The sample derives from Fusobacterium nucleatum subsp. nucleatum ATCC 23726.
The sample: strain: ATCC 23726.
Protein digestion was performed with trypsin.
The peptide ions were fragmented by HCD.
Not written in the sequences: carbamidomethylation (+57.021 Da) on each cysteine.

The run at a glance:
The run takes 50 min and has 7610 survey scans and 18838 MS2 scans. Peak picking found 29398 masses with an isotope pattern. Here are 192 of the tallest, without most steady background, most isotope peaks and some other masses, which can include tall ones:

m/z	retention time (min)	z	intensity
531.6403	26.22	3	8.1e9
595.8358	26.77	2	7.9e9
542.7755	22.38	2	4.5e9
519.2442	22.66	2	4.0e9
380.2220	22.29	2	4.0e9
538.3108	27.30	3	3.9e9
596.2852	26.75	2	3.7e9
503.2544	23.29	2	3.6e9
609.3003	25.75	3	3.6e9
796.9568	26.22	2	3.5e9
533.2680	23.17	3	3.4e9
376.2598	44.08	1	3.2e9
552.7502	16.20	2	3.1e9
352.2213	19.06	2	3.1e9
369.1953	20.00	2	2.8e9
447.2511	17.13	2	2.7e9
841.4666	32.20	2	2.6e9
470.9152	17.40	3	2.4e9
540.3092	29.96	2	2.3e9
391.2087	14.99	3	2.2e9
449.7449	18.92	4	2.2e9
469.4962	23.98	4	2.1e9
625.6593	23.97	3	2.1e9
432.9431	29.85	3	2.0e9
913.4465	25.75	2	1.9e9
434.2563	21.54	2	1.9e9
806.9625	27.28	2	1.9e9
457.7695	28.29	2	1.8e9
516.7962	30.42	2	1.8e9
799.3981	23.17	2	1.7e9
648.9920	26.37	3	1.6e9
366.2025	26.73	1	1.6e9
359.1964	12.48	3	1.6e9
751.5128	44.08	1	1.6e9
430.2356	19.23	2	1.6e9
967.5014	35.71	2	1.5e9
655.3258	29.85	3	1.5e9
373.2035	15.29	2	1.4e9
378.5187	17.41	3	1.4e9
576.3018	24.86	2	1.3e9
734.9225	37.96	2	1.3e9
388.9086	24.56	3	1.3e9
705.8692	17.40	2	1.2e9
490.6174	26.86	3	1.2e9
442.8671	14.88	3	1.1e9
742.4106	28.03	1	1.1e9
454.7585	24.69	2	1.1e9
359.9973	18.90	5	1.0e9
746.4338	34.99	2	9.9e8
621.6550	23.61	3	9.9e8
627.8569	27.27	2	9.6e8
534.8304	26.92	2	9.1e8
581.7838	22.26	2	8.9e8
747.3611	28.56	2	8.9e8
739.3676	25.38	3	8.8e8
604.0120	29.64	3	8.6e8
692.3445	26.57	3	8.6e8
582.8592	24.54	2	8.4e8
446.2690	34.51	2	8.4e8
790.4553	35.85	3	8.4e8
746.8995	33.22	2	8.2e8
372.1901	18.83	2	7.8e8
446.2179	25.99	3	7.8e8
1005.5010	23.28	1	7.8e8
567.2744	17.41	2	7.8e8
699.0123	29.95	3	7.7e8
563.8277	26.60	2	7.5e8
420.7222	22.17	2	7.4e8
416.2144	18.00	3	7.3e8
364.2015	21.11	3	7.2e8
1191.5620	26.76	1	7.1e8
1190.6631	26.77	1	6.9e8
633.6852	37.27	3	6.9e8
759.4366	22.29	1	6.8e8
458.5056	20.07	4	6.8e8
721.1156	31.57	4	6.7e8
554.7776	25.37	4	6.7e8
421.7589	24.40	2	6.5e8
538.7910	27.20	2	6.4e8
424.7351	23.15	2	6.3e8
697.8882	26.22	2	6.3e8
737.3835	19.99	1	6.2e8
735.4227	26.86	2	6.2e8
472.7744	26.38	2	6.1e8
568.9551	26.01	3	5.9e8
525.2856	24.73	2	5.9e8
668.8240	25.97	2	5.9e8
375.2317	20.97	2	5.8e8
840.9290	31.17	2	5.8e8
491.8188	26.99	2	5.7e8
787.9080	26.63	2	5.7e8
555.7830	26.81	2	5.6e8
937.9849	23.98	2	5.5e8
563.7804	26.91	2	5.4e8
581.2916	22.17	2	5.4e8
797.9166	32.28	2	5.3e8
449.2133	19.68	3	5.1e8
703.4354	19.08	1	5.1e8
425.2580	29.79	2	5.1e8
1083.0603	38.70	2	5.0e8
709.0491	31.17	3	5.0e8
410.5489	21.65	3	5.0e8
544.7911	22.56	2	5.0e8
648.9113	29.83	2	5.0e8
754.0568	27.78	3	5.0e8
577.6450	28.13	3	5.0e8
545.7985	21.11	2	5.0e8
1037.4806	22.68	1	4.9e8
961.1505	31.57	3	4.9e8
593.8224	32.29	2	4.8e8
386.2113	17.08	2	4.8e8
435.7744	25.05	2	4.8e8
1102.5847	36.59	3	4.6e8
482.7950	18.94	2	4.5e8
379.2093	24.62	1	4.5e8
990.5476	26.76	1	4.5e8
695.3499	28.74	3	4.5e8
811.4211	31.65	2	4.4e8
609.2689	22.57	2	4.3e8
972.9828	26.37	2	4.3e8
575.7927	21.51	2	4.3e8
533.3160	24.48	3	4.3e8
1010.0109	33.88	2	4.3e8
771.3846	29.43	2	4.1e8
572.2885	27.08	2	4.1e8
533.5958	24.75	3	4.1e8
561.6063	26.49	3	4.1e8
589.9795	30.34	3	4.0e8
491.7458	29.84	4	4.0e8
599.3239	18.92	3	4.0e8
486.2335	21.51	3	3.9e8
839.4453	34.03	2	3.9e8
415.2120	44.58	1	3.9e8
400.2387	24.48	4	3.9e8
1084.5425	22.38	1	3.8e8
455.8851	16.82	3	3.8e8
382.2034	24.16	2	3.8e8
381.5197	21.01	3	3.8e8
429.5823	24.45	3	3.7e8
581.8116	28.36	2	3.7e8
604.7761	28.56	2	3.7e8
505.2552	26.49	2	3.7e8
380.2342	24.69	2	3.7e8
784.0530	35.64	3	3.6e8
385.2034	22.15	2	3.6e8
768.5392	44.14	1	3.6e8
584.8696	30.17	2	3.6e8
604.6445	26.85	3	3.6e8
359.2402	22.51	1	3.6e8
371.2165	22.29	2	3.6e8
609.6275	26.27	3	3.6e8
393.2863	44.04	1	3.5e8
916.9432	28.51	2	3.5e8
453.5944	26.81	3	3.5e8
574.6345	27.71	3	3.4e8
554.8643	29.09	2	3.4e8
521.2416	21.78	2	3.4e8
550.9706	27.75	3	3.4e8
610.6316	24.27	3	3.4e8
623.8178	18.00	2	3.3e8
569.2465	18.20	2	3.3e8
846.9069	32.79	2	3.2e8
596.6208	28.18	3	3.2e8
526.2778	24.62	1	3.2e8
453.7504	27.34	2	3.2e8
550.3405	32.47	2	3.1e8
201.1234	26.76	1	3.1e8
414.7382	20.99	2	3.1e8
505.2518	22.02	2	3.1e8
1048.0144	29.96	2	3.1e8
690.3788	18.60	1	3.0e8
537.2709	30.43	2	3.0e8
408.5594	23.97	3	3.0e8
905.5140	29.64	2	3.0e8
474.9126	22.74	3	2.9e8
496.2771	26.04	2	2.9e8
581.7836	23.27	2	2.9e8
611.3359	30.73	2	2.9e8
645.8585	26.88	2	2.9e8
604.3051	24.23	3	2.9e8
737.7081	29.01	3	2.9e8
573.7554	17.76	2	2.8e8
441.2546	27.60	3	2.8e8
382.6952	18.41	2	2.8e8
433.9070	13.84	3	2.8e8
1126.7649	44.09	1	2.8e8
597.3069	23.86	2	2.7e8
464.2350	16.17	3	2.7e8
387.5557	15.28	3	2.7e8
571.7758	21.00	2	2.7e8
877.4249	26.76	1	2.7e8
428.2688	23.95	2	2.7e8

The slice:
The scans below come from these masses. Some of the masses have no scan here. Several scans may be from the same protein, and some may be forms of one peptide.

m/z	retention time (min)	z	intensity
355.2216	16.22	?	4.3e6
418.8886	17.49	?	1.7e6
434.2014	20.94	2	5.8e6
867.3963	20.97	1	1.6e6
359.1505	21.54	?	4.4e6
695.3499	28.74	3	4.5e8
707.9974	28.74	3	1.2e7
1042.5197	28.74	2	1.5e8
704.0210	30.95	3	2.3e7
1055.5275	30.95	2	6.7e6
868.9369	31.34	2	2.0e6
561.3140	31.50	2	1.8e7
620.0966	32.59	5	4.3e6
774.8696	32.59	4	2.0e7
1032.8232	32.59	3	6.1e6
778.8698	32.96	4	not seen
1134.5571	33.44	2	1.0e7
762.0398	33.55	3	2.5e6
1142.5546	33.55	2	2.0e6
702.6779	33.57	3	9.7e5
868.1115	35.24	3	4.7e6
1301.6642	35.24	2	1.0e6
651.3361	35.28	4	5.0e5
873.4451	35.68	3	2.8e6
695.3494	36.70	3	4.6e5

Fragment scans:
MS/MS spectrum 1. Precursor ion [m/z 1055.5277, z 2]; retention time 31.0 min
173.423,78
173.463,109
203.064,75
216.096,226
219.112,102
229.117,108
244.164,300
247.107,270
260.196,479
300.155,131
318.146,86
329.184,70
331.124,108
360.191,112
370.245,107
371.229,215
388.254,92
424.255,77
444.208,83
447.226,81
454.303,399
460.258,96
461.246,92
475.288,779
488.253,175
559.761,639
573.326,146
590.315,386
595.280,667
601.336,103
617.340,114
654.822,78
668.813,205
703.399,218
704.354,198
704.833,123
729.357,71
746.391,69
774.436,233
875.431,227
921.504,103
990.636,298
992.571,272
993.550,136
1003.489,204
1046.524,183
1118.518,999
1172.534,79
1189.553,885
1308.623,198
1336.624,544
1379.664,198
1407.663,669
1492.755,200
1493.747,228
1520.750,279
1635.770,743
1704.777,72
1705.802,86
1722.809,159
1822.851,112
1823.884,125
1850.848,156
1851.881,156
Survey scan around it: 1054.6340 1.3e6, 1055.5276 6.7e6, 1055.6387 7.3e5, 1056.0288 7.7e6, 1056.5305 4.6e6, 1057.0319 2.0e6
Candidate: (+26)-YGITREEQDAFALDSQLK
Estimated probability: 85%
Assignments: a2 = 219.11 | int LD = 229.12 | b2 = 247.11 | y2 = 260.20 | int ALD = 300.16 | int SQL = 329.18 | int DSQ = 331.12 | b3 = 360.19 | y3-H2O = 370.25 | y3-NH3 = 371.23 | y3 = 388.25 | int LDSQ = 444.21 | int FALD = 447.23 | b4 = 461.25 | y4 = 475.29 | y9-NH3^2 = 488.25 | b9^2 = 559.76 | y5 = 590.32 | b10^2 = 595.28 | b5 = 617.34 | b11^2 = 668.81 | y6 = 703.40 | b6-NH3 = 729.36 | b6 = 746.39 | y7 = 774.44 | b7 = 875.43 | y8 = 921.50 | b8 = 1003.49 | prec-H2O^2 = 1046.52 | b9 = 1118.52 | b10-NH3 = 1172.53 | b10 = 1189.55 | a11 = 1308.62 | b11 = 1336.62 | a12 = 1379.66 | b12 = 1407.66 | a13 = 1492.76 | a13 isotope = 1493.75 | b13 = 1520.75 | b14 = 1635.77 | b15-H2O = 1704.78 | b15-NH3 = 1705.80 | b15 = 1722.81 | b16 = 1850.85

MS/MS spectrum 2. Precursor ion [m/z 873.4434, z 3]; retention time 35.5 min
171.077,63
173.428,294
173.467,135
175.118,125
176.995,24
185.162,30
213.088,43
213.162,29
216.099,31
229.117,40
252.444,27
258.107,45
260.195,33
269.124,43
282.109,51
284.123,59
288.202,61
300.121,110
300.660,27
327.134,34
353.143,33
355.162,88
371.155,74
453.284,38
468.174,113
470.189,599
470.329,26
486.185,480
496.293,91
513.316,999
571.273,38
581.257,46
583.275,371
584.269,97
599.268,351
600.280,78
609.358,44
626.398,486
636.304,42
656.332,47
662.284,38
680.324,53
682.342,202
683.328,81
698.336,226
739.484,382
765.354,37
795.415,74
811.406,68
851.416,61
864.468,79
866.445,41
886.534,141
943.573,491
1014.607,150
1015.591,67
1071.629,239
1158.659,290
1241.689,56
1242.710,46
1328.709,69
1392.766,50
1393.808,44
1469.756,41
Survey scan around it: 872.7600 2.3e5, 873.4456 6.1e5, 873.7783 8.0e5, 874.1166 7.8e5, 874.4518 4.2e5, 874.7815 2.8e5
Candidate: (ac)-AGEADLVIAGGTESM(ox)SGAGFILPGAIR
Estimated probability: 80%
Assignments: b2 = 171.08 | y1 = 175.12 | int LV = 213.16 | int GGT = 216.10 | int DL = 229.12 | int GEA = 258.11 | b3-H2O = 282.11 | y2 = 288.20 | b3 = 300.12 | b4-H2O = 353.14 | b4 = 371.16 | b5-H2O = 468.17 | b5 = 486.19 | y5-NH3 = 496.29 | y5 = 513.32 | a6 = 571.27 | b6-H2O = 581.26 | b6 = 599.27 | y6 = 626.40 | b7-H2O = 680.32 | b7 = 698.34 | y7 = 739.48 | b8 = 811.41 | y8 = 886.53 | y9 = 943.57 | y10 = 1014.61 | y11 = 1071.63 | y12 = 1158.66

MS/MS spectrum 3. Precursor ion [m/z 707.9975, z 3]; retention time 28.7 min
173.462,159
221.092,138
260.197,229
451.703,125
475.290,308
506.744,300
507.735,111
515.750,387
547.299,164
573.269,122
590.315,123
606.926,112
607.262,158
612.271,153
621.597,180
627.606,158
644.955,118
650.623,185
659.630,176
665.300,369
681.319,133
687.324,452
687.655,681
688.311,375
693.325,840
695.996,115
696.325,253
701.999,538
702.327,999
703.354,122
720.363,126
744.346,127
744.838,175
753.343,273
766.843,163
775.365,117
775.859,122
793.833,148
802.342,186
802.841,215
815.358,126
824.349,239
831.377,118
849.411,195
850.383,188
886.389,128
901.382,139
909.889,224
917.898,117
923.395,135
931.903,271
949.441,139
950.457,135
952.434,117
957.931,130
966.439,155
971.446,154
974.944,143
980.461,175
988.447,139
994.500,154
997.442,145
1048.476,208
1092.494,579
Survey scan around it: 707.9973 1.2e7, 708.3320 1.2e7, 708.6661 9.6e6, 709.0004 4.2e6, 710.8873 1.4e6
Candidate: unknown

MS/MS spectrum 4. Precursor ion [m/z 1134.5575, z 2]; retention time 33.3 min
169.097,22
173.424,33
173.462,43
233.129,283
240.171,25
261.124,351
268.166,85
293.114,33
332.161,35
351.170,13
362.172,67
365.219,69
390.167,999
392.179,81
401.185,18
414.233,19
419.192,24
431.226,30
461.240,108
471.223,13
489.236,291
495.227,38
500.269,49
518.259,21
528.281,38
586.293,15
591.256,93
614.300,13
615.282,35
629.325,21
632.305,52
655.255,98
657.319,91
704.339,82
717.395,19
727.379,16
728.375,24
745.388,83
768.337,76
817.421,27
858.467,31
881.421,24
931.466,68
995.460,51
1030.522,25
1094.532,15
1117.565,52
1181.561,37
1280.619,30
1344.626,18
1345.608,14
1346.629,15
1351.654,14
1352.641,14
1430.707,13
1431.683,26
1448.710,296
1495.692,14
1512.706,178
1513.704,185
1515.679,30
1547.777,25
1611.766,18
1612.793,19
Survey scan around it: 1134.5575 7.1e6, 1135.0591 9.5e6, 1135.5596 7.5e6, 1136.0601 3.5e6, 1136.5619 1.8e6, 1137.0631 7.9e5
Candidate: (+26)-AGIPYEVPAYSVNIICGSGM(ox)K
Estimated probability: 90%
Assignments: a3 = 240.17 | b3 = 268.17 | y3 = 351.17 | b4 = 365.22 | y5-CH4SO = 431.23 | y5 = 495.23 | b5 = 528.28 | y6-CH4SO = 591.26 | a6 = 629.33 | y6 = 655.26 | b6 = 657.32 | y7-CH4SO = 704.34 | y7 = 768.34 | y8-CH4SO = 817.42 | y8 = 881.42 | y9-CH4SO = 931.47 | y9 = 995.46 | y10 = 1094.53 | y11-CH4SO = 1117.57 | y11 = 1181.56 | y12 = 1344.63 | y14-CH4SO = 1448.71 | y14-NH3 = 1495.69 | y14 = 1512.71 | y14 isotope = 1513.70 | y15-CH4SO = 1547.78 | y15 = 1611.77

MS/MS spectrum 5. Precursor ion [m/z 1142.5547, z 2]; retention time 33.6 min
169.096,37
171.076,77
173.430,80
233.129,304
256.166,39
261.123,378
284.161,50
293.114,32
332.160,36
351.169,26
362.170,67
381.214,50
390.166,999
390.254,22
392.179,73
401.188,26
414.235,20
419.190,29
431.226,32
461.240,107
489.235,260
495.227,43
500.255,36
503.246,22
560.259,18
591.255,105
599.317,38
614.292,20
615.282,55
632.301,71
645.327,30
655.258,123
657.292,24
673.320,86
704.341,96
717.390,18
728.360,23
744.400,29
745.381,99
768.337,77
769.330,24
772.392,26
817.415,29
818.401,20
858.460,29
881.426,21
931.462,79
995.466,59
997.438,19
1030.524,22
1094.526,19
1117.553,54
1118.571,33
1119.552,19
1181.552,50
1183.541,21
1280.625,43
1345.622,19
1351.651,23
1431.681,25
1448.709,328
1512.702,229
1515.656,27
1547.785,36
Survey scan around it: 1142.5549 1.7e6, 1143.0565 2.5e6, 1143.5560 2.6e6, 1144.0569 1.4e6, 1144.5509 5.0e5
Compared with scan 4, this peptide measures about 15.99 Da heavier. The peaks in common include that scan's y5, y6, y7, y8, y9, y10, y11 and y14. Shifted by that mass: that scan's b3 to 284.16, b4 to 381.21, b6 to 673.32.
Candidate: (ac)-AGIPYEVPAYSVNIICGSGM(ox)K
Estimated probability: 90%
Assignments: b2 = 171.08 | a3 = 256.17 | b3 = 284.16 | y3 = 351.17 | b4 = 381.21 | y5-CH4SO = 431.23 | y5 = 495.23 | y6-CH4SO = 591.26 | a6 = 645.33 | y6 = 655.26 | b6 = 673.32 | y7-CH4SO = 704.34 | y7 = 768.34 | b7 = 772.39 | y8 = 881.43 | y9-CH4SO = 931.46 | y9 = 995.47 | y10 = 1094.53 | y11 = 1181.55 | y12-CH4SO = 1280.63 | y14 = 1512.70 | y15-CH4SO = 1547.79

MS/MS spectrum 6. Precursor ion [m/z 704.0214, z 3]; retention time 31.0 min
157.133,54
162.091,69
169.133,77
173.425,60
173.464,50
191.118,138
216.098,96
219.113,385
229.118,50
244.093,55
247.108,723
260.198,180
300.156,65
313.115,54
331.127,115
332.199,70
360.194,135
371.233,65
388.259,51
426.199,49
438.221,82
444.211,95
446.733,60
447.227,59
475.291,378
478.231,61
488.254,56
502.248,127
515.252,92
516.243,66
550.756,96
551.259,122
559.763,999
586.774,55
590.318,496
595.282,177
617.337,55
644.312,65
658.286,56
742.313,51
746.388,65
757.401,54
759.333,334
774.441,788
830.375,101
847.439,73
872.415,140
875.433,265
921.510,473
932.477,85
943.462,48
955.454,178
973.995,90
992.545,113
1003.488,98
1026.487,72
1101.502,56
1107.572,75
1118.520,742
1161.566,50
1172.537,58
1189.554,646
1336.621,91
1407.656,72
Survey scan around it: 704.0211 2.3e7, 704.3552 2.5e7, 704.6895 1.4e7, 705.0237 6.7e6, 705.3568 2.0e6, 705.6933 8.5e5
The same neutral mass as scan 1, in a different charge state and at about the same time. Recurring here: scan 1's b11, b12, y2, y3, y4, y5, y7 and y8.
Candidate: (+26)-YGITREEQDAFALDSQLK
Estimated probability: 65%
Assignments: a1 = 162.09 | int SQ = 216.10 | a2 = 219.11 | int LD = 229.12 | int QD = 244.09 | b2 = 247.11 | y2 = 260.20 | int ALD = 300.16 | int DSQ-H2O = 313.12 | int DSQ = 331.13 | a3 = 332.20 | b3 = 360.19 | y3-NH3 = 371.23 | y3 = 388.26 | b7^2 = 438.22 | int LDSQ = 444.21 | int FALD = 447.23 | y4 = 475.29 | b8^2 = 502.25 | int TREE = 516.24 | b9-H2O^2 = 550.76 | b9-H2O^2 isotope = 551.26 | b9^2 = 559.76 | b10-NH3^2 = 586.77 | y5 = 590.32 | b10^2 = 595.28 | b5 = 617.34 | b6 = 746.39 | y7 = 774.44 | a7 = 847.44 | b7 = 875.43 | y8 = 921.51 | y16^2 = 932.48 | y9 = 992.55 | b8 = 1003.49 | b9-NH3 = 1101.50 | y10 = 1107.57 | b9 = 1118.52 | a10 = 1161.57 | b10-NH3 = 1172.54 | b10 = 1189.55 | b11 = 1336.62 | b12 = 1407.66

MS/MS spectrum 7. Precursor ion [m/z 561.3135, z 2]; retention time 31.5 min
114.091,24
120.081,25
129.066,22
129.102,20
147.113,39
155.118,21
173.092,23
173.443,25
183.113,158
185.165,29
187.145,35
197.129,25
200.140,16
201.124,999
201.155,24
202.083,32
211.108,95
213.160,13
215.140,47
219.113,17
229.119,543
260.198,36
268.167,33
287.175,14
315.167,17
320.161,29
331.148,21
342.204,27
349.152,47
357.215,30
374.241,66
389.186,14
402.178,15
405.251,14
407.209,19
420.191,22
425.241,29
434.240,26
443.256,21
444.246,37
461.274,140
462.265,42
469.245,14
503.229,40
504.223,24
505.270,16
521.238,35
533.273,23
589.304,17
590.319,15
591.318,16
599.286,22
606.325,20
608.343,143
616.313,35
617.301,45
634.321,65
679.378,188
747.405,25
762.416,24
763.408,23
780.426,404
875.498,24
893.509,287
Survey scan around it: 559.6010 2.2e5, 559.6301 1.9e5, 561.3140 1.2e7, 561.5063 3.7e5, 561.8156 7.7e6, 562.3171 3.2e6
Candidate: (ac)-SVITAFSNIK
Estimated probability: 85%
Assignments: Imm-F = 120.08 | y1-H2O = 129.10 | y1 = 147.11 | int TA = 173.09 | int VI-CO = 185.17 | int IT-CO = 187.15 | int IT-H2O = 197.13 | a2 = 201.12 | int SN = 202.08 | b2-H2O = 211.11 | int VI = 213.16 | int IT = 215.14 | int AF = 219.11 | b2 = 229.12 | y2 = 260.20 | int SNI = 315.17 | int TAF = 320.16 | b3 = 342.20 | int FSN = 349.15 | y3-NH3 = 357.22 | y3 = 374.24 | int AFSN = 420.19 | b4-H2O = 425.24 | b4 = 443.26 | y4-NH3 = 444.25 | y4 = 461.27 | y5-NH3 = 591.32 | y5 = 608.34 | y6 = 679.38 | y7-H2O = 762.42 | y7-NH3 = 763.41 | y7 = 780.43 | y8-H2O = 875.50 | y8 = 893.51

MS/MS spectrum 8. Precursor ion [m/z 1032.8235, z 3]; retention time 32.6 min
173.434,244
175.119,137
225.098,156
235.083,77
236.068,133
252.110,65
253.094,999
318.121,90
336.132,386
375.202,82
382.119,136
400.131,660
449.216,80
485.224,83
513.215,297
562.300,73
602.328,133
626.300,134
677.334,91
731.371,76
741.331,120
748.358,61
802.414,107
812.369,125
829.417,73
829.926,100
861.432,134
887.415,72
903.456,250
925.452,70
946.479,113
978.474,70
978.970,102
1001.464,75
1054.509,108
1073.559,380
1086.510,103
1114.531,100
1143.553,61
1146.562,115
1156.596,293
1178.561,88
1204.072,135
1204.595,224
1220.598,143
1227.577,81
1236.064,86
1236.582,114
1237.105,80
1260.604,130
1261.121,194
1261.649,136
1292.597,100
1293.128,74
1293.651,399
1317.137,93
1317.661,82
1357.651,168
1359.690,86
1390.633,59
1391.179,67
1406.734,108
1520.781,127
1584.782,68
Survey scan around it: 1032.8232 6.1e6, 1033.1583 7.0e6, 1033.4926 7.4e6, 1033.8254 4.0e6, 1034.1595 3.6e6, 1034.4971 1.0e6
Candidate: DHM(ox)ILDALTDAYHNIHM(ox)GITAENIAER
Estimated probability: 99%
Assignments: y1 = 175.12 | a2 = 225.10 | b2-H2O = 235.08 | int HN = 252.11 | b2 = 253.09 | b3-CH4SO = 336.13 | y3 = 375.20 | b3-H2O = 382.12 | b3 = 400.13 | b4-CH4SO = 449.22 | b4 = 513.22 | b5-CH4SO = 562.30 | y5 = 602.33 | b5 = 626.30 | y6 = 731.37 | b6 = 741.33 | y7 = 802.41 | b7 = 812.37 | y15^2 = 861.43 | y8 = 903.46 | b8 = 925.45 | y17-CH4SO^2 = 946.48 | y17^2 = 978.47 | y17^2 isotope = 978.97 | y19-CH4SO^2 = 1054.51 | y10 = 1073.56 | y19^2 = 1086.51 | y11-CH4SO = 1156.60 | y21^2 = 1178.56 | y11 = 1220.60 | y22-NH3^2 = 1227.58 | y22^2 = 1236.06 | y12-CH4SO = 1293.65 | y12 = 1357.65 | y13-CH4SO = 1406.73 | y14-CH4SO = 1520.78 | y14 = 1584.78

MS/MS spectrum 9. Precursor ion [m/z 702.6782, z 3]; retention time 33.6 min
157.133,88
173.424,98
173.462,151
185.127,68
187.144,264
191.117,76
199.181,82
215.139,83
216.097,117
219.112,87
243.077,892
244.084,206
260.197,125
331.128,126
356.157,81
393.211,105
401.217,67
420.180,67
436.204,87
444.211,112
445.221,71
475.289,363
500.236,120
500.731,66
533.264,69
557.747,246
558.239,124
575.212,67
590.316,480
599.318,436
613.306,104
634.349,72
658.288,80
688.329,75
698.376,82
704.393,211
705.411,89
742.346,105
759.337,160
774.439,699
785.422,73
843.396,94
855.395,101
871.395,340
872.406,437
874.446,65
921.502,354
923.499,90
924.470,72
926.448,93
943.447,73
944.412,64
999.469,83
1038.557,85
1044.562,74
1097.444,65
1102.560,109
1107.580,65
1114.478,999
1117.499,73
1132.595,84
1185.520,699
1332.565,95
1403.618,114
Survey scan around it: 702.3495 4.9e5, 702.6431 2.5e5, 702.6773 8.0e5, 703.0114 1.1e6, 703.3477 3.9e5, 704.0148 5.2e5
Candidate: no peptide assigned

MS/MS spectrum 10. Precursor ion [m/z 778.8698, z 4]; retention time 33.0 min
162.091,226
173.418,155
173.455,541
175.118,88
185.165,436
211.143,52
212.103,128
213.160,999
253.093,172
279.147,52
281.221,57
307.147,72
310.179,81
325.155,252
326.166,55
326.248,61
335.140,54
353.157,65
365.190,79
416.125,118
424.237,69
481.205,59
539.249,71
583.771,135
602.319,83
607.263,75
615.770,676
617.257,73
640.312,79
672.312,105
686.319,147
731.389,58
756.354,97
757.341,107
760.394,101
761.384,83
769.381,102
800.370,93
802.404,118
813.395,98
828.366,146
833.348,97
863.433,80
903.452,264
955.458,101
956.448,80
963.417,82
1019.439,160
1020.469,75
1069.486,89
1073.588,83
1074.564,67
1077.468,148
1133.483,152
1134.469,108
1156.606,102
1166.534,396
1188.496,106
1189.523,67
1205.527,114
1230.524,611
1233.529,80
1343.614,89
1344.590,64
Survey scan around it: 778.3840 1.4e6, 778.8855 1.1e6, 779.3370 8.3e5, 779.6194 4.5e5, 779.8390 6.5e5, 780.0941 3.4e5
Candidate: DHM(diox)ILDALTDAYHNIHM(ox)GITAENIAER
Estimated probability: 40%
Assignments: y1 = 175.12 | b2 = 253.09 | b3 = 416.13 | y5 = 602.32 | y7 = 802.40 | b7 = 828.37 | y8 = 903.45 | b17^2 = 1020.47

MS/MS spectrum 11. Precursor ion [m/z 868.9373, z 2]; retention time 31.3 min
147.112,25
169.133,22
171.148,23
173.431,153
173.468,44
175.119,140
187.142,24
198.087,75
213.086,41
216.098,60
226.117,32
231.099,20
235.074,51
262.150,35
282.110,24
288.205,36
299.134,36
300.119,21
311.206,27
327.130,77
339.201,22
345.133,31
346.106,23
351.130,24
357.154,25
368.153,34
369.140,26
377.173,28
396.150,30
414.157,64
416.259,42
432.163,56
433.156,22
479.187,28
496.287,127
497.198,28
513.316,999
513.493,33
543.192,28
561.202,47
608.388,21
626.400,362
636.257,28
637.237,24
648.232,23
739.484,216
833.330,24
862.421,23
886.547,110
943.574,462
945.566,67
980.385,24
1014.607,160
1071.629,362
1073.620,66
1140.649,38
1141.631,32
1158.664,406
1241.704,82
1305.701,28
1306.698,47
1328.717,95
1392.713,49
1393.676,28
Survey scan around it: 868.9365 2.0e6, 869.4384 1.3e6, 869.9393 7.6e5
Candidate: GGTESM(ox)SGAGFILPGAIR
Estimated probability: 99%
Assignments: y1 = 175.12 | b3-H2O = 198.09 | int TE-H2O = 213.09 | b3 = 216.10 | int PGA = 226.12 | int TE = 231.10 | int SM(ox) = 235.07 | y2 = 288.21 | b4-H2O = 327.13 | int LPGA = 339.20 | b5-H2O = 414.16 | y4 = 416.26 | y5-NH3 = 496.29 | y5 = 513.32 | b6-H2O = 561.20 | y6 = 626.40 | b7-H2O = 648.23 | y7 = 739.48 | y8 = 886.55 | y9 = 943.57 | b11-H2O = 980.39 | y10 = 1014.61 | y11 = 1071.63 | y12-H2O = 1140.65 | y12-NH3 = 1141.63 | y12 = 1158.66 | y13-CH4SO = 1241.70 | y13 = 1305.70 | y14 = 1392.71

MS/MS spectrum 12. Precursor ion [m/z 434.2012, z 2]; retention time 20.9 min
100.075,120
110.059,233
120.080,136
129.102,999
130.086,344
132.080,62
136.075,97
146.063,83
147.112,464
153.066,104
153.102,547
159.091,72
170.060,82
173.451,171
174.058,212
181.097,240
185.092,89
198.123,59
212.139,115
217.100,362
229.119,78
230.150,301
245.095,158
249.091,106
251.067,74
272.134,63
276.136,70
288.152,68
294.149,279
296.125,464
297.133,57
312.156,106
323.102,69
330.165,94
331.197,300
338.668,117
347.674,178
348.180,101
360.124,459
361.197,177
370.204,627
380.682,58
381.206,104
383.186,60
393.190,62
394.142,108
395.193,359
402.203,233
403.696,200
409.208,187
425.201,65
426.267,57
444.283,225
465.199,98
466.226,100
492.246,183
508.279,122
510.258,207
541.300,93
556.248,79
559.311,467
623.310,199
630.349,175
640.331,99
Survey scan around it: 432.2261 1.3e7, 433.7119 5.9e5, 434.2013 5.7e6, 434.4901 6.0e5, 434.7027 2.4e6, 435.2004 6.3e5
Candidate: (ac)-MADLTM(ox)K
Estimated probability: 90%
Assignments: y1-H2O = 129.10 | y1-NH3 = 130.09 | a1 = 146.06 | y1 = 147.11 | b1 = 174.06 | a2 = 217.10 | y2-CH4SO = 230.15 | b2 = 245.10 | y2-H2O = 276.14 | y2 = 294.15 | y5^2 = 312.16 | int DLT = 330.17 | y3-CH4SO = 331.20 | y6-H2O^2 = 338.67 | y6^2 = 347.67 | b3 = 360.12 | y3 = 395.19 | prec-CH4SO^2 = 402.20 | prec-H2O^2 = 425.20 | y4-CH4SO = 444.28 | y4 = 508.28 | b5-H2O = 556.25 | y5-CH4SO = 559.31 | y5 = 623.31 | y6-CH4SO = 630.35

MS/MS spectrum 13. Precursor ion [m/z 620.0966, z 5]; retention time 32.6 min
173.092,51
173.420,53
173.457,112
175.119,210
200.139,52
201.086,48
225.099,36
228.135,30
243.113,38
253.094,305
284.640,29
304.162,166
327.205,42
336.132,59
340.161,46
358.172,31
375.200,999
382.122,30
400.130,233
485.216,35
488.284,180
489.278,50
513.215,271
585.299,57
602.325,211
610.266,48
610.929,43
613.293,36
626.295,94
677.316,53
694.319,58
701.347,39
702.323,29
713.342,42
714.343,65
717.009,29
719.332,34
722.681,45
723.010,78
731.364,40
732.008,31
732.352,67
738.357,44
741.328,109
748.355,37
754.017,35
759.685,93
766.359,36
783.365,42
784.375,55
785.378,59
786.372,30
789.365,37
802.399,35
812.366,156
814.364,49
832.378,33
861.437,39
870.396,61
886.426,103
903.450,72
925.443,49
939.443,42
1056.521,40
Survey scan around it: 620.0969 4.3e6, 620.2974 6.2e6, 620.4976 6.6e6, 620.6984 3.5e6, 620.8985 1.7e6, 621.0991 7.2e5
The same neutral mass as scan 8, at another charge and at about the same time. Shared peaks include scan 8's b8, y1, y3, y5, y6, y7, y8 and y15^2.
Candidate: DHM(ox)ILDALTDAYHNIHM(ox)GITAENIAER
Estimated probability: 99%
Assignments: int TA = 173.09 | y1 = 175.12 | int NI-CO = 200.14 | int AE = 201.09 | a2 = 225.10 | int NI = 228.14 | b2 = 253.09 | y2 = 304.16 | b3-CH4SO = 336.13 | y3-NH3 = 358.17 | y3 = 375.20 | b3-H2O = 382.12 | b3 = 400.13 | a4 = 485.22 | y4 = 488.28 | b4 = 513.22 | y5-NH3 = 585.30 | y5 = 602.33 | b5 = 626.30 | b18^3 = 694.32 | y6-NH3 = 714.34 | y6 = 731.36 | b19^3 = 732.01 | b6 = 741.33 | y14-NH3^2 = 784.38 | y7-NH3 = 785.38 | b21^3 = 789.37 | y7 = 802.40 | b7 = 812.37 | b22^3 = 832.38 | y15^2 = 861.44 | b15^2 = 870.40 | y8-NH3 = 886.43 | y8 = 903.45 | b8 = 925.44 | y10-NH3 = 1056.52

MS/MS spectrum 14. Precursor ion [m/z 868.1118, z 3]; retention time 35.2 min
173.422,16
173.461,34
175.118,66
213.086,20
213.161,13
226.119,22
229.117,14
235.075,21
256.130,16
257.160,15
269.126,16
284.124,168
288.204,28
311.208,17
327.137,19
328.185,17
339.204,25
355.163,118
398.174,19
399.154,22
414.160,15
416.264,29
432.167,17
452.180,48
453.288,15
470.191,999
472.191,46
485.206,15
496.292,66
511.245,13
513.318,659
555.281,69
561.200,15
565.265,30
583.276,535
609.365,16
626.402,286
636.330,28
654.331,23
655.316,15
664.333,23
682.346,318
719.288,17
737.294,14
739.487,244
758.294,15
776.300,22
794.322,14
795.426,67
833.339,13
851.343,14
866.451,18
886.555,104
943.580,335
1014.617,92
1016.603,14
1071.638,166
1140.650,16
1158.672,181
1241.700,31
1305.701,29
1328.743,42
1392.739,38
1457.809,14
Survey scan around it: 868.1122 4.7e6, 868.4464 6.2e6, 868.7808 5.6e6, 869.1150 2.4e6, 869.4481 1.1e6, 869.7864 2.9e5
Compared with scan 11, the neutral mass is about 865.45 Da heavier. The peaks in common include scan 11's y7, y8, y9, y10, y11, y12, y13 and y14.
Candidate: (+26)-AGEADLVIAGGTESM(ox)SGAGFILPGAIR
Estimated probability: 90%
Assignments: y1 = 175.12 | int LV = 213.16 | int PGA = 226.12 | int DL = 229.12 | int SM(ox) = 235.08 | a3 = 256.13 | y5^2 = 257.16 | b3 = 284.12 | y2 = 288.20 | int LPGA = 339.20 | b4 = 355.16 | y4 = 416.26 | b5-H2O = 452.18 | b5 = 470.19 | y5-NH3 = 496.29 | y5 = 513.32 | a6 = 555.28 | b6-H2O = 565.27 | b6 = 583.28 | y6 = 626.40 | b7-H2O = 664.33 | b7 = 682.35 | y7 = 739.49 | b8 = 795.43 | y8 = 886.56 | y9 = 943.58 | y10 = 1014.62 | y11 = 1071.64 | y12-H2O = 1140.65 | y12 = 1158.67 | y13-CH4SO = 1241.70 | y13 = 1305.70 | y14-CH4SO = 1328.74 | y14 = 1392.74

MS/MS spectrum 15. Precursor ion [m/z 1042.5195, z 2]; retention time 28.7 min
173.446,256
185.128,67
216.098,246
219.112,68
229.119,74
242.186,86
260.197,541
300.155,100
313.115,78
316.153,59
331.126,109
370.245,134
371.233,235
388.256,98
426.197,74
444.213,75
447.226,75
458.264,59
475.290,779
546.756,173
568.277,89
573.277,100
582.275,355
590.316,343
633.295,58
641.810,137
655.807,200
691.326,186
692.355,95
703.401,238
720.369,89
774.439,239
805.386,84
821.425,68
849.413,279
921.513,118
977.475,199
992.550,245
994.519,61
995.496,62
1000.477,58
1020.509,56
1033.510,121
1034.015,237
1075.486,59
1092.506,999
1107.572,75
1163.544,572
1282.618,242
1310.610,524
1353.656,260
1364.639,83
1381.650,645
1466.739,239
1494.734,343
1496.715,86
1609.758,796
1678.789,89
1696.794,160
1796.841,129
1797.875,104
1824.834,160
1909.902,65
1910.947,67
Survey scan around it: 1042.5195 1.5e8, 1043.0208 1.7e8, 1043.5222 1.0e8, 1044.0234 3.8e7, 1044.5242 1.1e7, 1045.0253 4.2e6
Compared with scan 1, this peptide measures about 26.02 Da lighter. Recurring here: that scan's y2, y3, y4, y5, y6, y7 and y8. Shifted by that mass, divided by the ion's charge: that scan's b6 to 720.37, b7 to 849.41, b8 to 977.48, b9 to 1092.51, b9^2 to 546.76.
Candidate: YGITREEQDAFALDSQLK
Estimated probability: 99%
Assignments: int AL = 185.13 | int SQ = 216.10 | int AF = 219.11 | int LD = 229.12 | y2-H2O = 242.19 | y2 = 260.20 | int ALD = 300.16 | int DSQ-H2O = 313.12 | int LDS = 316.15 | int DSQ = 331.13 | y3-H2O = 370.25 | y3-NH3 = 371.23 | y3 = 388.26 | int LDSQ = 444.21 | int FALD = 447.23 | y4-NH3 = 458.26 | y4 = 475.29 | b9^2 = 546.76 | b10^2 = 582.28 | y5 = 590.32 | b11^2 = 655.81 | b12^2 = 691.33 | y6 = 703.40 | b6 = 720.37 | y7 = 774.44 | b14^2 = 805.39 | a7 = 821.43 | b7 = 849.41 | y8 = 921.51 | b8 = 977.48 | y9 = 992.55 | prec-H2O^2 = 1033.51 | prec-NH3^2 = 1034.02 | b9-NH3 = 1075.49 | b9 = 1092.51 | y10 = 1107.57 | b10 = 1163.54 | a11 = 1282.62 | b11 = 1310.61 | a12 = 1353.66 | b12 = 1381.65 | a13 = 1466.74 | b13 = 1494.73 | b14 = 1609.76 | b15-H2O = 1678.79 | b15 = 1696.79 | b16 = 1824.83

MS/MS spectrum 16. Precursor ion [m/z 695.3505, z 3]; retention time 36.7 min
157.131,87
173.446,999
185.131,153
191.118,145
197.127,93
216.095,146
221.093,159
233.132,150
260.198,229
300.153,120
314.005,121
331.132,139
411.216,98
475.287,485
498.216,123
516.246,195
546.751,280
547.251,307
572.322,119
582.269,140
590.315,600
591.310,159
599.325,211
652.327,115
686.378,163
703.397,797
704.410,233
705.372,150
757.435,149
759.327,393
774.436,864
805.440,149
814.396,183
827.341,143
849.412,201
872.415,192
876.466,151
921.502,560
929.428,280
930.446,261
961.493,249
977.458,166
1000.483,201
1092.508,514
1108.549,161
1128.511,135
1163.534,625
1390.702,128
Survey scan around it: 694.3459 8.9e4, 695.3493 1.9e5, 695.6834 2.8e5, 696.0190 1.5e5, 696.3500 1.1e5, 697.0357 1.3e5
The same neutral mass as scan 15, in a different charge state, but 8 min later. The peaks in common include that scan's b10, b10^2, y2, y4, y5, y6, y7 and y8.
Candidate: YGITREEQDAFALDSQLK
Estimated probability: 99%
Assignments: b2 = 221.09 | y2 = 260.20 | int ALD = 300.15 | y4 = 475.29 | b9^2 = 546.75 | b9^2 isotope = 547.25 | b10^2 = 582.27 | y5 = 590.32 | y6-NH3 = 686.38 | y6 = 703.40 | y7 = 774.44 | b7 = 849.41 | y8 = 921.50 | b8 = 977.46 | b9 = 1092.51 | b10 = 1163.53

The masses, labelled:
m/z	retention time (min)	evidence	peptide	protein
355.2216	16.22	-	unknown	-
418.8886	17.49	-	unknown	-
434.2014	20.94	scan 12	(ac)-MADLTM(ox)K	atoB
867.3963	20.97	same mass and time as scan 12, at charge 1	(ac)-MADLTM(ox)K	atoB
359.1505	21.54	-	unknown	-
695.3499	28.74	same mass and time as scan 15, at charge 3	YGITREEQDAFALDSQLK	atoB
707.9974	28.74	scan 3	unknown	-
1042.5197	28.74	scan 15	YGITREEQDAFALDSQLK	atoB
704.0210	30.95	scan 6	(+26)-YGITREEQDAFALDSQLK (uncertain)	atoB, if the peptide is right
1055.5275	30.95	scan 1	(+26)-YGITREEQDAFALDSQLK	atoB
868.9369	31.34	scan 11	GGTESM(ox)SGAGFILPGAIR	atoB
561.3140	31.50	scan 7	(ac)-SVITAFSNIK	atoB
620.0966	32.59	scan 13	DHM(ox)ILDALTDAYHNIHM(ox)GITAENIAER	atoB
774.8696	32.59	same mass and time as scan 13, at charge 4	DHM(ox)ILDALTDAYHNIHM(ox)GITAENIAER	atoB
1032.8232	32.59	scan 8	DHM(ox)ILDALTDAYHNIHM(ox)GITAENIAER	atoB
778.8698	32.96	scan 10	DHM(diox)ILDALTDAYHNIHM(ox)GITAENIAER (only a guess)	atoB, if the peptide is right
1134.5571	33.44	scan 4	(+26)-AGIPYEVPAYSVNIICGSGM(ox)K	atoB
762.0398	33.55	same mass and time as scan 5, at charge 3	(ac)-AGIPYEVPAYSVNIICGSGM(ox)K	atoB
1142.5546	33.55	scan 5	(ac)-AGIPYEVPAYSVNIICGSGM(ox)K	atoB
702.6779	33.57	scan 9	unknown	-
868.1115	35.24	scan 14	(+26)-AGEADLVIAGGTESM(ox)SGAGFILPGAIR	atoB
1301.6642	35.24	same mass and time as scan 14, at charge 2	(+26)-AGEADLVIAGGTESM(ox)SGAGFILPGAIR	atoB
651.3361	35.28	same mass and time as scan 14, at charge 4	(+26)-AGEADLVIAGGTESM(ox)SGAGFILPGAIR	atoB
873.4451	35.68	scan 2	(ac)-AGEADLVIAGGTESM(ox)SGAGFILPGAIR (uncertain)	atoB, if the peptide is right
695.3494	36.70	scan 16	YGITREEQDAFALDSQLK	atoB

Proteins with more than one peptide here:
- Scans 1, 4, 5, 7, 8, 11, 12, 13, 14, 15 and 16: 7 peptides of Acetyl-CoA C-acetyltransferase (atoB, D5RE94). These scans cover residues 73-130 and 135-186 of its 402 residues. Scans 2, 6 and 10 may belong here too.